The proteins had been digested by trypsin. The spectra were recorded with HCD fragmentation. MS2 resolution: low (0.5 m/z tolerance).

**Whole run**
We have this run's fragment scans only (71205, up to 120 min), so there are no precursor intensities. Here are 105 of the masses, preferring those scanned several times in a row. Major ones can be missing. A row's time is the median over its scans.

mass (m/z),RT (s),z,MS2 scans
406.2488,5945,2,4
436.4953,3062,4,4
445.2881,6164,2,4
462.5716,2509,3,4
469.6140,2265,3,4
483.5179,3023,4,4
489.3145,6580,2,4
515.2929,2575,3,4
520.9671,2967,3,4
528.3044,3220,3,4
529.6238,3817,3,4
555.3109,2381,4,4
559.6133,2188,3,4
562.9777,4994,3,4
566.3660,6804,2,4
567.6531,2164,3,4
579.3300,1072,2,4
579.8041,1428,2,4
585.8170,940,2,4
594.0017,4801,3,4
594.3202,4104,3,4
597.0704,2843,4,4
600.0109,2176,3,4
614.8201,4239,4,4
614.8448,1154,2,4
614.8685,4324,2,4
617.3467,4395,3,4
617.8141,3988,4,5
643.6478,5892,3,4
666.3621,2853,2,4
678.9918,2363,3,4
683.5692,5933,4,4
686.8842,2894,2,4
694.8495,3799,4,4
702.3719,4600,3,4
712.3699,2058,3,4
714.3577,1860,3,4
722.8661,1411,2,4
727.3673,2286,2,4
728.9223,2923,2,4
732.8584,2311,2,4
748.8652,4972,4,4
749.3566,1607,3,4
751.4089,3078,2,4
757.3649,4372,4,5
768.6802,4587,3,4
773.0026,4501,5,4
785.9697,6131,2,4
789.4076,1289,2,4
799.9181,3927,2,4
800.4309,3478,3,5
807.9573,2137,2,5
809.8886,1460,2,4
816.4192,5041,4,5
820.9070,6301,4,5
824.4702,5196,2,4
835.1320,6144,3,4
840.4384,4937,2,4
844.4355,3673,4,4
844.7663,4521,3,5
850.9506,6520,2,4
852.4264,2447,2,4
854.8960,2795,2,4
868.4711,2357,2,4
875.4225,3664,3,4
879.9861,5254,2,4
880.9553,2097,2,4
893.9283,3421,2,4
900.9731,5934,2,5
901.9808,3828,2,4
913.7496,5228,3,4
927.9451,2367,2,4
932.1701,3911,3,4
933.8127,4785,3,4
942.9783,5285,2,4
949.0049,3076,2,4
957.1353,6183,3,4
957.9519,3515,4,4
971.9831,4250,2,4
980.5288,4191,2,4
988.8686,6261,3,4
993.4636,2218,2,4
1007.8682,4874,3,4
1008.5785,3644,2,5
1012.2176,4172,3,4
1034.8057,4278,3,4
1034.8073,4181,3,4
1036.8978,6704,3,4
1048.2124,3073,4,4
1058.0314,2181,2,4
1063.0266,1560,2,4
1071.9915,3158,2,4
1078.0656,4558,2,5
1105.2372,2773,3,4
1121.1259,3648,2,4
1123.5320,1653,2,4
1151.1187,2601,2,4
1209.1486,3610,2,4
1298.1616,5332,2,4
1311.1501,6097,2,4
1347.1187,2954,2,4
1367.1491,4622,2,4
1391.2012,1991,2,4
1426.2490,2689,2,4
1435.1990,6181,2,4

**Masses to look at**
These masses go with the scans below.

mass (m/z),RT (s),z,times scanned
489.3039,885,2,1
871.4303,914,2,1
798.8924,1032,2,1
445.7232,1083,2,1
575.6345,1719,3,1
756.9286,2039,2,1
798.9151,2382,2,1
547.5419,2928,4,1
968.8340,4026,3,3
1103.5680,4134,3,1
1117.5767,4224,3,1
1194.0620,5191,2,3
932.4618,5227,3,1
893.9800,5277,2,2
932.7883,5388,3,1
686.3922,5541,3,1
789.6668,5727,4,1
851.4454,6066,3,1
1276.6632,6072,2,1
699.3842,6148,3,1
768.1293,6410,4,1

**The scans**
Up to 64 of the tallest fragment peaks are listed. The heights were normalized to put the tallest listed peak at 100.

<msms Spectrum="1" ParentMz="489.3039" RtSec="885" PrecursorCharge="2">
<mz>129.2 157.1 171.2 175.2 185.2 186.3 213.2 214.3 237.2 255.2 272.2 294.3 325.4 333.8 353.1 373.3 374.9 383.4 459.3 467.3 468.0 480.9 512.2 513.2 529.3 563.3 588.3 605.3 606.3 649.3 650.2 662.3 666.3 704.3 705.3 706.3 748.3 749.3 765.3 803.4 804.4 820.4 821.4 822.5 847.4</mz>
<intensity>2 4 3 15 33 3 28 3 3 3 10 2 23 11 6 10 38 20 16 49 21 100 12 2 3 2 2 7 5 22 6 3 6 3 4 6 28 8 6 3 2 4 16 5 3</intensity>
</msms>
Hits:
  LVVHRTPR | very strong, 99%
Identified fragments:
ion	m/z
a2	185.2
y6-NH3	748.3
b2	213.2
y5-NH3	649.3
y6 2+	383.4
y1	175.2
y4-NH3	512.2
y5 2+	333.8
y3	373.3
y2	272.2
y6-NH3 13C	749.3
b5	605.3
y5-NH3 13C	650.2
y5	666.3
b6	706.3
y6	765.3
y1-H2O	157.1
y4	529.3
y7-NH3	847.4
y2-NH3	255.2
b7	803.4
y4-NH3 13C	513.2
b3-H2O	294.3
b5-NH3	588.3

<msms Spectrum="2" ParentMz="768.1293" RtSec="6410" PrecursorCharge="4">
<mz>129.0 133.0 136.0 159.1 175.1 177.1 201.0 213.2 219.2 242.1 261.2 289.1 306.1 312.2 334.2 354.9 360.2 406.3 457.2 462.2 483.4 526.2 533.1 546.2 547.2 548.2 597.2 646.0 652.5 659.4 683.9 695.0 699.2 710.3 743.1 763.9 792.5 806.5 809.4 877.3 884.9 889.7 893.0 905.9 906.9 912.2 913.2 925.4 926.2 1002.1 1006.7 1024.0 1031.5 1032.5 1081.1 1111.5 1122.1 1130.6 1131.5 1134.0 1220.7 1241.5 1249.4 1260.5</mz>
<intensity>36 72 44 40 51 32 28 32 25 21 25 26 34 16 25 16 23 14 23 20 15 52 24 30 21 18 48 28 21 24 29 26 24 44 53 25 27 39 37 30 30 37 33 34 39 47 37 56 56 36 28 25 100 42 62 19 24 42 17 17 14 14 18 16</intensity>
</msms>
Hits:
  EAYDRELIHEIDMYAPDVVVLAGFM(+15.99)R with an M+1 precursor | very strong, 99%
Identified fragments:
ion	m/z
b17 2+	1031.5
b18 2+	1081.1
b15 2+	925.4
y4	526.2
y1	175.1
y5	597.2
y6	710.3
immonium Y	136.0
b19 2+	1130.6
y16 2+	906.9
b14 2+	889.7
y7	809.4
b7	877.3
y12 2+	646.0
b2	201.0

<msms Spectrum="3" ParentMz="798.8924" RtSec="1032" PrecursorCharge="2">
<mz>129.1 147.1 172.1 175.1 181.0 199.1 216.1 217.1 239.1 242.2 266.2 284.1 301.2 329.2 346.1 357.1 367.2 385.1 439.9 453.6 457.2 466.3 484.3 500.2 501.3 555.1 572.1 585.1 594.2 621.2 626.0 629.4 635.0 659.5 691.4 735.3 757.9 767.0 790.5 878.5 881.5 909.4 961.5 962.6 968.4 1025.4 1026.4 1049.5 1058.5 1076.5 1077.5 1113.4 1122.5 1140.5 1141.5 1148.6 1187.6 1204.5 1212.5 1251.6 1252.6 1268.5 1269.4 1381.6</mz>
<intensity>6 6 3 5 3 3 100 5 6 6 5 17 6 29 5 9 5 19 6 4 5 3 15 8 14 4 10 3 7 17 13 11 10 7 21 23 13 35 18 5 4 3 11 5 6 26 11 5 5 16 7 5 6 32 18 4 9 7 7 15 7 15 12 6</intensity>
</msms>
Hits:
  TNIQDGSM(+15.99)LHVTHK | very strong, 99%
Identified fragments:
ion	m/z
b2	216.1
y10	1140.5
b3	329.2
y9	1025.4
y12 2+	691.4
y3	385.1
y10 13C	1141.5
y5	621.2
y2	284.1
y11	1268.5
y4	484.3
y11-NH3	1251.6
y11 13C	1269.4
y9 13C	1026.4
b6	629.4
b5	572.1
y11 2+	635.0
y11-NH3 13C	1252.6
b11	1212.5
y10-H2O	1122.5
y12	1381.6
y1-H2O	129.1
a3	301.2
y8	968.4
y1	147.1
b4	457.2
b10	1113.4
y3-H2O	367.2
y2-H2O	266.2
y7	881.5
b5-NH3	555.1
y4-H2O	466.3
b2-NH3	199.1

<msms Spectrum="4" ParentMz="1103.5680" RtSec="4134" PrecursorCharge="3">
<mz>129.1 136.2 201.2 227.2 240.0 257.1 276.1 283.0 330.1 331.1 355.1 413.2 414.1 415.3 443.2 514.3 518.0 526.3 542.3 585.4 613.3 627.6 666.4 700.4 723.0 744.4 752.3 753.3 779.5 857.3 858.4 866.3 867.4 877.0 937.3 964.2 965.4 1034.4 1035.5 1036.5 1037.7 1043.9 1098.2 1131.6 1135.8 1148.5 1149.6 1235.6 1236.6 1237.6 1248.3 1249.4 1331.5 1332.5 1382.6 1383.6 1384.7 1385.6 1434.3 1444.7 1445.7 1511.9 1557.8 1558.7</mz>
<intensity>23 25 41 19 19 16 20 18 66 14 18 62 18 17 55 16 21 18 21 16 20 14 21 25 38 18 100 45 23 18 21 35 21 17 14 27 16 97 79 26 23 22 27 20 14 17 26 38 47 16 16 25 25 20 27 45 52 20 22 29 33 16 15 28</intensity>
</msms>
Hits:
  AEEIVASNPEKYLLLQQFSNPANPEIHEK | very strong, 99%
Identified fragments:
ion	m/z
y6	752.3
y9	1034.4
y9 13C	1035.5
b3	330.1
y3	413.2
b4	443.2
y6 13C	753.3
b2	201.2
y11	1235.6
b13 2+	723.0
y7	866.3
b13	1444.7
b17 2+	964.2
y12	1382.6
b12	1331.5
b7	700.4
immonium Y	136.2
b14 2+	779.5
y1-H2O	129.1
b12 2+	666.4
y7 13C	867.4
y9 2+	518.0
b5	542.3
b6	613.3
b12 13C	1332.5
y2	276.1
y4	526.3
y3 13C	414.1
y10	1148.5
y21 2+	1248.3
a5	514.3
b14	1557.8
y8	937.3

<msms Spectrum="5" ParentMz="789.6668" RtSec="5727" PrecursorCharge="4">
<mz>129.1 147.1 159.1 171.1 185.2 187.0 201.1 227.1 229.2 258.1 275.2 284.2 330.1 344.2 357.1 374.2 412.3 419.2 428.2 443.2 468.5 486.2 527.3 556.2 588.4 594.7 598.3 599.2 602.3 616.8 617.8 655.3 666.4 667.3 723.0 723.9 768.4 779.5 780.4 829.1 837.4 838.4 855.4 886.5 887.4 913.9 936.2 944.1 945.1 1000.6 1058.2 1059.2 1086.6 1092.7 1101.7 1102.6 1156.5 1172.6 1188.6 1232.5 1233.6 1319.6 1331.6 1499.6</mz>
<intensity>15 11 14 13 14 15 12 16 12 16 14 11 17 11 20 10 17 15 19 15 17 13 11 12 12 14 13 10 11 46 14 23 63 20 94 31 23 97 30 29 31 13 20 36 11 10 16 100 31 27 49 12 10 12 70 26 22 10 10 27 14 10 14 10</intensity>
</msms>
Hits:
  VALQDAGLSVSDIDDVILVGGQTRMPMVQK | very strong, 99%
Identified fragments:
ion	m/z
y17 2+	944.1
y14 2+	779.5
y13 2+	723.0
y20 2+	1101.7
y12 2+	666.4
y19 2+	1058.2
y11 2+	616.8
y16 2+	886.5
b9-H2O	837.4
y15 2+	829.1
y18 2+	1000.6
y11	1232.5
b8	768.4
b7	655.3
b12	1156.5
b9	855.4
y3-NH3	357.1
b9 2+	428.2
b4	412.3
y2-NH3	258.1
y12	1331.6
y11 13C	1233.6
y2	275.2
b2	171.1
b6	598.3
y10 2+	588.4
y5	602.3
y1	147.1
b5	527.3
b3	284.2
b15	1499.6
y3	374.2

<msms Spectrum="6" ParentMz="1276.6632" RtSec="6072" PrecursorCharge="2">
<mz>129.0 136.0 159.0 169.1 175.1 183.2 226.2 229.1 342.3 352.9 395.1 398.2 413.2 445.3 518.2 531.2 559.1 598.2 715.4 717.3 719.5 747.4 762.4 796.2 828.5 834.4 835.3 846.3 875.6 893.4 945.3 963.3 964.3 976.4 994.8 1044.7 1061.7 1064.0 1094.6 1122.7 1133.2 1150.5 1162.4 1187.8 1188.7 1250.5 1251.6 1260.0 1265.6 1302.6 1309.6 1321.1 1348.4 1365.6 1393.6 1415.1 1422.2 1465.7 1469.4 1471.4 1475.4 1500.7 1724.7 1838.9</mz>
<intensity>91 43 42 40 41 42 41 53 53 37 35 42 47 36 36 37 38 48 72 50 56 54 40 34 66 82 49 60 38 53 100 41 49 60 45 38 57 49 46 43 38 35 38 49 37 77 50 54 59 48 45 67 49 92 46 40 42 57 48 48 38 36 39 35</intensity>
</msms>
Hits:
  LDTTKGVLFLVDTWGGSPFNAASR | strong, 90%
Identified fragments:
ion	m/z
y13	1365.6
y12	1250.5
b7	715.4
b8	828.5
y20 2+	1061.7
b2	229.1
y12 13C	1251.6
b11	1187.8
b12	1302.6
b6-H2O	598.2
b4-H2O	413.2
immonium W	159.0
y10	963.3
y1	175.1
y7	762.4
y16	1724.7
b11 13C	1188.7
a5	531.2
y5	518.2

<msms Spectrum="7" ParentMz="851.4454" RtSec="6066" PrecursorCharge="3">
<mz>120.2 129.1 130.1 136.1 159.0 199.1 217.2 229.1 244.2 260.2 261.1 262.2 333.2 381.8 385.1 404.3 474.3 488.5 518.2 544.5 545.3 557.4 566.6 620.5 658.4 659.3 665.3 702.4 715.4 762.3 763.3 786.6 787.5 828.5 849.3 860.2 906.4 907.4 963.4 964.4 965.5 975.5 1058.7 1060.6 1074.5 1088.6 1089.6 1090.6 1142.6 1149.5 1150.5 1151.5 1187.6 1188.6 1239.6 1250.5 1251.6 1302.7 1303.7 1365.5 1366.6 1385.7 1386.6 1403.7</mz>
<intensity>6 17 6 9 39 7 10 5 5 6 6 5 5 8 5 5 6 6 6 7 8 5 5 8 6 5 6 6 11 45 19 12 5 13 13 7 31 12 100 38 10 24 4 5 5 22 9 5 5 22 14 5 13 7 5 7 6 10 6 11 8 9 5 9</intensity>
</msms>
The same neutral mass as scan 6, at another charge and at about the same time. Shared peaks include that scan's b8, b11, b12, y5, y7, y10, y12 and y13.
Hits:
  LDTTKGVLFLVDTWGGSPFNAASR | very strong, 99%
Identified fragments:
ion	m/z
y10	963.4
y7	762.3
immonium W	159.0
y10 13C	964.4
y9	906.4
b9	975.5
y11	1149.5
b10	1088.6
y7 13C	763.3
y11 13C	1150.5
y8	849.3
b11	1187.6
b8	828.5
y9 13C	907.4
b14-H2O 2+	786.6
b7	715.4
y13	1365.5
b12	1302.7
b13-H2O	1385.7
b13	1403.7
b10 13C	1089.6
y7 2+	381.8
y13 13C	1366.6
y12	1250.5
b11 13C	1188.6
y5	518.2
b13 2+	702.4
b12 13C	1303.7
y12 13C	1251.6
y6	665.3
y4	404.3
b13-H2O 13C	1386.6
b2	229.1
a10	1060.6

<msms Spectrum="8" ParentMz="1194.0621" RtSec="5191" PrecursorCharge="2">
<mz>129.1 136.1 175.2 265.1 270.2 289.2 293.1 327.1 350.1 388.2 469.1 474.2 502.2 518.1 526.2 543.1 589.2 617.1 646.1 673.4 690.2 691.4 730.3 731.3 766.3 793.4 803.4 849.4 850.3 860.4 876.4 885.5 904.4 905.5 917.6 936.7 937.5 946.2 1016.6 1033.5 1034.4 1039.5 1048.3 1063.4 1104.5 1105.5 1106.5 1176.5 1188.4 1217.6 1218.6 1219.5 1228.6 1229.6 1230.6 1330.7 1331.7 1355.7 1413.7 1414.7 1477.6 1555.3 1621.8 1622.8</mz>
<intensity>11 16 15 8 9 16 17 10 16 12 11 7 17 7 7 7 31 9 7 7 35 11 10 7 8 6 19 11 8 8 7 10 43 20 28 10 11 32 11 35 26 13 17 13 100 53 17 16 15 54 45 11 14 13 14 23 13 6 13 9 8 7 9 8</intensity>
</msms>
Hits:
  YEGFGPN(+0.98)GSM(+15.99)IIAETLTSNVNR | strong, 90%
Identified fragments:
ion	m/z
y10	1104.5
y11	1217.6
y10 13C	1105.5
y11 13C	1218.6
y8	904.4
y9	1033.5
y6	690.2
y18 2+	946.2
y5	589.2
y17 2+	917.6
y9 13C	1034.4
y12	1330.7
y8 13C	905.5
y7	803.4
b2	293.1
y20 2+	1048.3
y4	502.2
b3	350.1
y2	289.2
y1	175.2
y12 13C	1331.7
y3	388.2
y6 13C	691.4
a4	469.1
y13-H2O 2+	730.3
y15	1621.8
y15 13C	1622.8
b7	766.3
a2	265.1
y13	1477.6
y6-NH3	673.4
a5	526.2

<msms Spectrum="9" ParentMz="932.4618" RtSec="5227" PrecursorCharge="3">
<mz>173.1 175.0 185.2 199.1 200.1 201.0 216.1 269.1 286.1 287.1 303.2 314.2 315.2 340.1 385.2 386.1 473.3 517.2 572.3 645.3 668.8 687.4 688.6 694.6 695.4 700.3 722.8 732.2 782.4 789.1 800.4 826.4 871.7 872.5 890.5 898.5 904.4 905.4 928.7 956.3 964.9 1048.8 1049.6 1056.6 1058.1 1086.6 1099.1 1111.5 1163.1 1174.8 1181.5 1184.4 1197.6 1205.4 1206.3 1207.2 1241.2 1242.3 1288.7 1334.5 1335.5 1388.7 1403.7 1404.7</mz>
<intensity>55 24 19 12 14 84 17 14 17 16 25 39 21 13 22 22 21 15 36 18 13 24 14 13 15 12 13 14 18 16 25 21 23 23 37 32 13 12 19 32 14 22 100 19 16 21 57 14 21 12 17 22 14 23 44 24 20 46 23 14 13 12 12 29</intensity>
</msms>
Hits:
  SLIASQVWDMNFDSDTNAIDVAVKR | very strong, 99%
Identified fragments:
ion	m/z
b2	201.0
a2	173.1
y21 2+	1206.3
b3	314.2
y5	572.3
y16 2+	898.5
y17 2+	956.3
y7	800.4
y2	303.2
y1	175.0
y6	687.4
y12	1288.7
b4	385.2
y10	1086.6
y4	473.3
y7-H2O	782.4
y12 2+	645.3
a3 or y2-NH3	286.1
y13	1403.7

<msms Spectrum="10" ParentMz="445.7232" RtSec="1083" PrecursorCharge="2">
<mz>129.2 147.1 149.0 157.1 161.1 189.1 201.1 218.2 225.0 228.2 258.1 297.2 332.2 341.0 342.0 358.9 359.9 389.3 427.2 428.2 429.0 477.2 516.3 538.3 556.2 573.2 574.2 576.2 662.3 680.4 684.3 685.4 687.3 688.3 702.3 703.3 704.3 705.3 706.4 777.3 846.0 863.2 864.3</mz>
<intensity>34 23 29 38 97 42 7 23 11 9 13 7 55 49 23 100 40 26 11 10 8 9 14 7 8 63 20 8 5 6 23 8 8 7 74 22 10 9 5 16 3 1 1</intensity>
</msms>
Hits:
  GMEGAINAK | very strong, 98%
Identified fragments:
ion	m/z
a2	161.1
y7	702.3
y6	573.2
y3	332.2
b2	189.1
y1-H2O	129.2
y7-H2O	684.3
y1	147.1
y2	218.2
y7 13C	703.3
y6 13C	574.2
y5	516.3
y6-NH3	556.2
y2-NH3	201.1

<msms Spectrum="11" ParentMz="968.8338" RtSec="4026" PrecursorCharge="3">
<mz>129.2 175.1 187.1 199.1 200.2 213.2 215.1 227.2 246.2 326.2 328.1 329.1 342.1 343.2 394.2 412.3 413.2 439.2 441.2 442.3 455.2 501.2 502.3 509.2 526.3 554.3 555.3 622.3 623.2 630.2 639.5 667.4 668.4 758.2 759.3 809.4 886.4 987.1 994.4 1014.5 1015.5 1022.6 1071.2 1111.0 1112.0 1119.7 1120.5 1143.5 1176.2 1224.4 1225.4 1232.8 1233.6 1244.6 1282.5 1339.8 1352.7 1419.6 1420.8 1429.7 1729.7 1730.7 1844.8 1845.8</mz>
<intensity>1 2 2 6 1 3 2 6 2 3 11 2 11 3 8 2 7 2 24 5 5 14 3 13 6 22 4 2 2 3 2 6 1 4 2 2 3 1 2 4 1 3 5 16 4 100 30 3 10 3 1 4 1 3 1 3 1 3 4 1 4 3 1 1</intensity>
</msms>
Hits:
  ILDVLIPPAKNN(+0.98)WGQTEQQQEPSAAR | moderate, 70%
  ILDVLIPPAKN(+0.98)NWGQTEQQQEPSAAR | very weak, 20%
  ILDVLIPPAKNNWGQ(+0.98)TEQQQEPSAAR | very weak, 5%
Identified fragments for the first candidate:
ion	m/z
y20 2+	1119.7
b4	441.2
b5	554.3
y20-NH3 2+ or y20-H2O 2+	1111.0
y5	501.2
b3	342.1
y21 2+	1176.2
a4	413.2
a2	199.1
a5	526.3
b2	227.2
b6	667.4
y19 2+	1071.2
b4 13C	442.3
b5 13C	555.3
y9	1014.5
y7	758.2
y22 2+	1232.8
y6	630.2
y8	886.4
y5 13C	502.3
y10	1143.5
y11	1244.6
y24 2+	1339.8
y18 2+	1022.6
y1	175.1
y7 13C	759.3
y16	1844.8
b6 13C	668.4
y16 13C	1845.8
y9 13C	1015.5
y13	1429.7

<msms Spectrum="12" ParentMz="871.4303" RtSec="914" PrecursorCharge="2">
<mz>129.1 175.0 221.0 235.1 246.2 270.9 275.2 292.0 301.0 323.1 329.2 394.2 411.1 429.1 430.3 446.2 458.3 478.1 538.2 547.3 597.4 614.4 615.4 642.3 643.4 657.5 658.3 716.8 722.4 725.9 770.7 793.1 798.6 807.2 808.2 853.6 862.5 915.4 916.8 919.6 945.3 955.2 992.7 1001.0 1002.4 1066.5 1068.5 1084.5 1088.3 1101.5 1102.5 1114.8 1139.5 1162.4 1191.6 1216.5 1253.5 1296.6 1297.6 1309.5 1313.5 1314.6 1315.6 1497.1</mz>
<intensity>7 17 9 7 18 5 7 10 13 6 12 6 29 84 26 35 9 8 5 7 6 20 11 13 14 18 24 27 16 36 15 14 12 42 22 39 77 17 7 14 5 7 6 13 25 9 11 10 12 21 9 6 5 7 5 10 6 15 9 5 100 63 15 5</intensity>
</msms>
Hits:
  KYHPDVSKEPDAEAR | very strong, 99%
Identified fragments:
ion	m/z
y12	1313.5
b3	429.1
parent-H2O 2+	862.5
y12 13C	1314.6
y14 2+	807.2
y13 2+	725.9
y4	446.2
b3-H2O	411.1
y13-H2O 2+	716.8
b3 13C	430.3
y9	1002.4
y6	658.3
y10	1101.5
y2	246.2
y12 2+	657.5
y1	175.0
y8	915.4
b6-H2O	722.4
b11	1296.6
y11	1216.5
b2	292.0
b9	1084.5
y8 2+	458.3
b9-H2O	1066.5
b11 13C	1297.6
y10 13C	1102.5
b2-NH3	275.2
y7 2+	394.2

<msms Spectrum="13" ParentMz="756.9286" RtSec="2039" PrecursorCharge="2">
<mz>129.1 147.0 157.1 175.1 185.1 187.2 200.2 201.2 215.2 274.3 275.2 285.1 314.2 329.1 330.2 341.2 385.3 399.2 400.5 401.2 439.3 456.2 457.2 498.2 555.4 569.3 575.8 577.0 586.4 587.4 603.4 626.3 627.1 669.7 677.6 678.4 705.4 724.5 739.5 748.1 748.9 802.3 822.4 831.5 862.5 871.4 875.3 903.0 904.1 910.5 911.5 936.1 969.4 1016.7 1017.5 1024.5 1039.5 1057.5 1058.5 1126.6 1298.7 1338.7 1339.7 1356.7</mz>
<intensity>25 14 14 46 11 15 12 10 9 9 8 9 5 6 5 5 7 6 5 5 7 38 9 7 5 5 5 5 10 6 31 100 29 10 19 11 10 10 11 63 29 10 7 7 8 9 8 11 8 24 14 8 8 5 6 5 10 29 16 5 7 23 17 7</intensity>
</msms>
Hits:
  RLADLLLDNKADR | very strong, 99%
Identified fragments:
ion	m/z
parent-H2O 2+	748.1
y1	175.1
b4	456.2
y5	603.4
y9	1057.5
a1	129.1
b8	910.5
b12	1338.7
y9 13C	1058.5
y1-H2O	157.1
b8 13C	911.5
y9-H2O	1039.5
b4 13C	457.2
b4-NH3	439.3
y12	1356.7
y7	831.5
b3	341.2
b5	569.3
b9	1024.5

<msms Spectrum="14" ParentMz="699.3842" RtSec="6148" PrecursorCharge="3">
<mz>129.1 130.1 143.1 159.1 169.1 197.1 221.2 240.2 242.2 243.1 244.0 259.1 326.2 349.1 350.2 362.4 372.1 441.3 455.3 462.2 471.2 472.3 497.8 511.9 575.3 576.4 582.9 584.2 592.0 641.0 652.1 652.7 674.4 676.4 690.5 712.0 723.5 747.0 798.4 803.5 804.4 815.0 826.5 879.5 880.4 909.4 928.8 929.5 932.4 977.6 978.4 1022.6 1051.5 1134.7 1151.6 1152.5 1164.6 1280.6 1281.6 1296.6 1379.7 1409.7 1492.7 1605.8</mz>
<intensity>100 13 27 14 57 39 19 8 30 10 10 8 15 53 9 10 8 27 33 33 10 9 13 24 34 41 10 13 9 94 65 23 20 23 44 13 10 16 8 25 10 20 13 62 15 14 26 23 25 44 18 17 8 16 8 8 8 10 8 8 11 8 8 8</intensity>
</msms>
Hits:
  AAPVELRQWLEEVLLKSD | very strong, 99%
Identified fragments:
ion	m/z
y16 3+	652.1
y14 2+	879.5
y3	349.1
y16 2+	977.6
y5	575.3
y4	462.2
b2	143.1
y7	803.5
y8	932.4
y6	674.4
y13 2+	815.0
y2	221.2
immonium W	159.1
b12 2+	712.0
y7 13C	804.4
b10 2+	582.9
y3 13C	350.2
b9	1051.5
b10	1164.6
b3	240.2

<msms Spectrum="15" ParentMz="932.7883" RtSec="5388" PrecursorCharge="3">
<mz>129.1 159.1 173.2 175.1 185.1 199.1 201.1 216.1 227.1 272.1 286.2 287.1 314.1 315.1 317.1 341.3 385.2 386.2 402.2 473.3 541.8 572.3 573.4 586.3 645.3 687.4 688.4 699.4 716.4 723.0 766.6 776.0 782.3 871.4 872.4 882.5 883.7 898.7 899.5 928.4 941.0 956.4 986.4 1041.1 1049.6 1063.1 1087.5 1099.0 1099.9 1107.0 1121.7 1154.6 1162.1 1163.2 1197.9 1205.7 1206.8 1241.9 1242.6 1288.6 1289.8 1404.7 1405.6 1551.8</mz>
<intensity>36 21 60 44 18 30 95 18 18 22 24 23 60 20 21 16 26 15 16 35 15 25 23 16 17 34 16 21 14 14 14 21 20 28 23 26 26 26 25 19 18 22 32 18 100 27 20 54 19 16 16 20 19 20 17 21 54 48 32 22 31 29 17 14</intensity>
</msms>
Relative to scan 9, this peptide measures about 0.98 Da heavier. Recurring here: scan 9's b3, b4, y1, y4, y6, y12 2+, y17 2+ and y21 2+.
Hits:
  SLIASQVWDMNFDSDTN(+0.98)AIDVAVKR | strong, 90%
Identified fragments:
ion	m/z
y18 2+	1049.6
b2	201.1
a2	173.2
b3	314.1
y21 2+	1206.8
y19 2+	1099.0
y22 2+	1241.9
y1	175.1
y4	473.3
y6	687.4
y9	986.4
y13	1404.7
y8	871.4
b4	385.2
y5 or a6	572.3
a3 or y2-NH3	286.2
y17 2+	956.4
immonium W	159.1
y20 3+	776.0
b7	699.4
y10	1087.5
y20 2+	1163.2
y13 13C	1405.6
y12 2+	645.3
y3	402.2
y6 13C	688.4
y14	1551.8

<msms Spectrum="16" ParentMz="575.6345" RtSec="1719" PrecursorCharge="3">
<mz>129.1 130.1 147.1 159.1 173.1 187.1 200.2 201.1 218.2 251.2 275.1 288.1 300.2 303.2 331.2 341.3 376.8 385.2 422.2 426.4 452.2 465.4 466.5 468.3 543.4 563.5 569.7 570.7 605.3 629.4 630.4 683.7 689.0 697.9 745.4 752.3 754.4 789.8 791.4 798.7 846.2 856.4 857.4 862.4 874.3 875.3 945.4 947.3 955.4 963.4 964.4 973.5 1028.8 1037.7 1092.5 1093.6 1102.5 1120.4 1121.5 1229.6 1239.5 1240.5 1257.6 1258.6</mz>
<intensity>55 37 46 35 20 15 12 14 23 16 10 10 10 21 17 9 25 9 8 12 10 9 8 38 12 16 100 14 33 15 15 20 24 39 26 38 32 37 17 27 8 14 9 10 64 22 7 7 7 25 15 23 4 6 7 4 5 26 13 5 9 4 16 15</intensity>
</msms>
Hits:
  EAIRMGSEVFHHLAK | very strong, 99%
Identified fragments:
ion	m/z
parent-H2O 3+	569.7
b8	874.3
y1-H2O	129.1
y1	147.1
b12 2+	697.9
y4	468.3
y6	752.3
b14 2+	789.8
y5	605.3
b13 2+	754.4
y14 2+	798.7
b10	1120.4
b7 or b13-H2O 2+	745.4
y8-NH3	963.4
y6 2+	376.8
b12-H2O 2+	689.0
y2	218.2
b9	973.5
b8 13C	875.3
y5 2+	303.2
a2	173.1
y3	331.2
b11	1257.6
b11 2+	629.4
y8-NH3 13C	964.4
b11 13C	1258.6
b8-H2O	856.4
b2 or y2-NH3	201.1
b10 13C	1121.5
y7 2+	426.4
y2-H2O	200.2
b4-H2O	452.2
b8-H2O 13C	857.4
b9-H2O	955.4
a9	945.4
b10-H2O	1102.5
a11	1229.6

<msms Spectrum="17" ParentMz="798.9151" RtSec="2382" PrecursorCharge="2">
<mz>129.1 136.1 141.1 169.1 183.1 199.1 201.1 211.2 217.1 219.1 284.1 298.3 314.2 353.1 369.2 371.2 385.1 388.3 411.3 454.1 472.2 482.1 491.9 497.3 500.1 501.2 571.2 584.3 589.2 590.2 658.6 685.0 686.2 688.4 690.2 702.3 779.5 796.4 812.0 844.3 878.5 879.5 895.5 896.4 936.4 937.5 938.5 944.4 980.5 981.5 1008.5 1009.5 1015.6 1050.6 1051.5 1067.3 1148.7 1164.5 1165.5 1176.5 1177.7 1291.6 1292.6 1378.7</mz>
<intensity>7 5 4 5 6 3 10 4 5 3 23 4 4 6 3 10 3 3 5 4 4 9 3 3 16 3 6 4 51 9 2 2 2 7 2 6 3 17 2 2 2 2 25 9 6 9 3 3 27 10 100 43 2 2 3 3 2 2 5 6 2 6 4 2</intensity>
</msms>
Hits:
  RIVQSPDVIPADSEA | very strong, 99%
Identified fragments:
ion	m/z
b9	1008.5
y6	589.2
b9 13C	1009.5
a9	980.5
b8	895.5
b7	796.4
y2-H2O	201.1
y6 13C	590.2
b8 13C	896.4
a1	129.1
y6-H2O	571.2
y7	702.3
b11	1176.5
b12	1291.6
b5	584.3
b12 13C	1292.6
b7-NH3	779.5
b3	369.2
b4	497.3
y2	219.1
b11 13C	1177.7
b8-NH3	878.5
a11	1148.7
b13	1378.7

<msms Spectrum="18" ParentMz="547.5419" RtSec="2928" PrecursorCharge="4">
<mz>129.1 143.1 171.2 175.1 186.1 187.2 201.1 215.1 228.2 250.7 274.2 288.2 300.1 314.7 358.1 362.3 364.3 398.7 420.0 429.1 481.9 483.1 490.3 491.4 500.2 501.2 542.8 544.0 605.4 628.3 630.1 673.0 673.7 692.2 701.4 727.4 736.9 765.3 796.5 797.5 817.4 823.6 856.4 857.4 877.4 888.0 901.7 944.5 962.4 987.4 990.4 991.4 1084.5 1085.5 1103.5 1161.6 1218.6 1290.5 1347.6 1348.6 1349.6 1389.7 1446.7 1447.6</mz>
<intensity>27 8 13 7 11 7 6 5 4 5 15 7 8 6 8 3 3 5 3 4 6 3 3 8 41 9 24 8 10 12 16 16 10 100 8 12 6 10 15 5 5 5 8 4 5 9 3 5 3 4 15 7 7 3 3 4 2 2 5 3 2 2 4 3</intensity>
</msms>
Hits:
  LGEIEYREIPMEVKPEVR | very strong, 99%
Identified fragments:
ion	m/z
y17 3+	692.2
y4	500.2
y9 2+	542.8
y15 3+	630.1
y16 3+	673.0
y2	274.2
b8	990.4
b2	171.2
y5	628.3
y6	727.4
y14 2+	888.0
y4 13C	501.2
a2	143.1
b3	300.1
y7	856.4
b8 13C	991.4
y1	175.1
y9	1084.5
y5 2+	314.7
y15 2+	944.5
y13 2+	823.6
y4 2+	250.7
y8	987.4
y7 13C	857.4
a8	962.4
y6 2+	364.3
b9	1103.5

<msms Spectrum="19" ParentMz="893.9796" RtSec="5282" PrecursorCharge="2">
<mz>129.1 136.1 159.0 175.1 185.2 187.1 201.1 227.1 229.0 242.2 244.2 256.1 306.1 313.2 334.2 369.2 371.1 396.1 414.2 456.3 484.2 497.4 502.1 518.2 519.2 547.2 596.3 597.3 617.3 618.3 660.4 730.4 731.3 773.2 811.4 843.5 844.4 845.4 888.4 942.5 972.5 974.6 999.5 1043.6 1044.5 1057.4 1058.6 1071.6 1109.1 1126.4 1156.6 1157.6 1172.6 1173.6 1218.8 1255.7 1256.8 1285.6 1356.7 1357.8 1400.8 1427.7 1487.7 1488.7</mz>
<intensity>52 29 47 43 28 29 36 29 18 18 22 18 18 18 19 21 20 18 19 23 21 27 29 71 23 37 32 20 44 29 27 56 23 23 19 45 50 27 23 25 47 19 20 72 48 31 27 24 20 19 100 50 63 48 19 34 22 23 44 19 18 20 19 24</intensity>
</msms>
Hits:
  LSVSDIDDVILVGGQTR | very strong, 99%
Identified fragments:
ion	m/z
y5	518.2
y11	1172.6
y7	730.4
y11 13C	1173.6
y8	843.5
y6	617.3
y1	175.1
b2	201.1
y10 or b10	1057.4
b5	502.1
y9	942.5
y5 13C	519.2
y7 13C	731.3
y12	1285.6
b5-H2O	484.2
b4-H2O	369.2
y14	1487.7
y13	1400.8

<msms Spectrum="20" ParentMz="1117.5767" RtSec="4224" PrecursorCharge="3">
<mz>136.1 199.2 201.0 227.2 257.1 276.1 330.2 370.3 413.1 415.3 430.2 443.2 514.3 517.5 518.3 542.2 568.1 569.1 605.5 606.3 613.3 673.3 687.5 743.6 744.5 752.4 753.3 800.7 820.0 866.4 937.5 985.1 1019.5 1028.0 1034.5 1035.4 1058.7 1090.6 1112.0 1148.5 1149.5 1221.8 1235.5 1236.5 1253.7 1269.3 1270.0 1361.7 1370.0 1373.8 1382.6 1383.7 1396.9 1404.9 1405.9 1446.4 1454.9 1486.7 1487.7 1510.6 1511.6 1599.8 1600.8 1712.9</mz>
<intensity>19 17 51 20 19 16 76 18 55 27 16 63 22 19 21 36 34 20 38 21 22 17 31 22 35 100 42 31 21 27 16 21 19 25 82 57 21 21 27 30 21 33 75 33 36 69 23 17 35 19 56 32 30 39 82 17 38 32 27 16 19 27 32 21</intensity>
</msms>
Relative to scan 4, this peptide measures about 42.03 Da heavier. Shared peaks include that scan's y3, y6, y7, y9, y9 2+, y10, y11 and y12. Moved by the same mass, divided by the ion's charge: scan 4's b12 to 1373.8, b12 2+ to 687.5, b13 to 1486.7, b14 to 1599.8, b14 2+ to 800.7.
Hits:
  AEEIVASNPEK(+42.05)YLLLQQFSNPANPEIHEK | strong, 85%
Identified fragments:
ion	m/z
y6	752.4
y9	1034.5
b3	330.2
y11	1235.5
y21 2+	1269.3
b4	443.2
y9 13C	1035.4
y12	1382.6
y3	413.1
b2	201.0
y6 13C	753.3
y25 2+	1454.9
b5	542.2
y23 2+	1370.0
y11 13C	1236.5
b13	1486.7
y12 13C	1383.7
b14 13C	1600.8
b14 2+	800.7
b12 2+	687.5
y10	1148.5
b14	1599.8
y7	866.4
a4	415.3
b13 13C	1487.7
a5	514.3
b6	613.3
y10 13C	1149.5
b17 2+	985.1
b15	1712.9
y9 2+	518.3
y14 2+	820.0
b18 2+	1058.7
immonium Y	136.1
y26 2+	1511.6
b12	1373.8
y8 or y24 3+	937.5
y2	276.1
y13	1510.6

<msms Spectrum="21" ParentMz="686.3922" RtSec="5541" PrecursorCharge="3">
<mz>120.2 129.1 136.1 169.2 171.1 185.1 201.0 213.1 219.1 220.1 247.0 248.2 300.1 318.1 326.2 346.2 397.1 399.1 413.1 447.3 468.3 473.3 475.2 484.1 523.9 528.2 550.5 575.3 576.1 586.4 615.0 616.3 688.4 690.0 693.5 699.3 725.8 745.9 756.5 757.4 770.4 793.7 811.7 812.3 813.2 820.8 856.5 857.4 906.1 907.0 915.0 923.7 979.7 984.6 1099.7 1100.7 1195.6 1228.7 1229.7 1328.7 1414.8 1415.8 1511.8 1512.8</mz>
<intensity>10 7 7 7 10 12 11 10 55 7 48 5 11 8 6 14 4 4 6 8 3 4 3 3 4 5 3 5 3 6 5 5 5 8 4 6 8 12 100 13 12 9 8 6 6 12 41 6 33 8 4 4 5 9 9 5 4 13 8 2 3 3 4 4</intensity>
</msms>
Hits:
  VFVAEPSVEDTIAILRGLK | very strong, 99%
Identified fragments:
ion	m/z
y14 2+	756.5
a2	219.1
b2	247.0
y16 2+	856.5
y17 2+	906.1
b3	346.2
y11	1228.7
y7	770.4
y15 2+	820.8
y3-NH3	300.1
immonium F	120.2
y10	1099.7
y9	984.6
a3	318.1
y11 13C	1229.7
y1-H2O	129.1
y5	586.4
y18 2+	979.7
y10 13C	1100.7
y11 2+	615.0
y14 13C	1512.8
y4	473.3
y14	1511.8
b4-H2O	399.1
y13	1414.8
y13 13C	1415.8
y10 2+	550.5

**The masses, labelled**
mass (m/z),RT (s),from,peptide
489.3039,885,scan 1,LVVHRTPR
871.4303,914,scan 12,KYHPDVSKEPDAEAR
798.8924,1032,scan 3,TNIQDGSM(+15.99)LHVTHK
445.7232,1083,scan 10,GMEGAINAK
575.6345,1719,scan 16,EAIRMGSEVFHHLAK
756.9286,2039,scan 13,RLADLLLDNKADR
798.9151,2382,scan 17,RIVQSPDVIPADSEA
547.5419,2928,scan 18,LGEIEYREIPMEVKPEVR
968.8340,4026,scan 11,ILDVLIPPAKNN(+0.98)WGQTEQQQEPSAAR (site uncertain)
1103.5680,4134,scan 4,AEEIVASNPEKYLLLQQFSNPANPEIHEK
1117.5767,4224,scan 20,AEEIVASNPEK(+42.05)YLLLQQFSNPANPEIHEK
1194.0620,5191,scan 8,YEGFGPN(+0.98)GSM(+15.99)IIAETLTSNVNR
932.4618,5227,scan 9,SLIASQVWDMNFDSDTNAIDVAVKR
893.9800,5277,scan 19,LSVSDIDDVILVGGQTR
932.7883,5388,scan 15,SLIASQVWDMNFDSDTN(+0.98)AIDVAVKR
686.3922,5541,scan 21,VFVAEPSVEDTIAILRGLK
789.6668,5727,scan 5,VALQDAGLSVSDIDDVILVGGQTRMPMVQK
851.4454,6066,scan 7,LDTTKGVLFLVDTWGGSPFNAASR
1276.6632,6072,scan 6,LDTTKGVLFLVDTWGGSPFNAASR
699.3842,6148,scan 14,AAPVELRQWLEEVLLKSD
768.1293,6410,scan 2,EAYDRELIHEIDMYAPDVVVLAGFM(+15.99)R with an M+1 precursor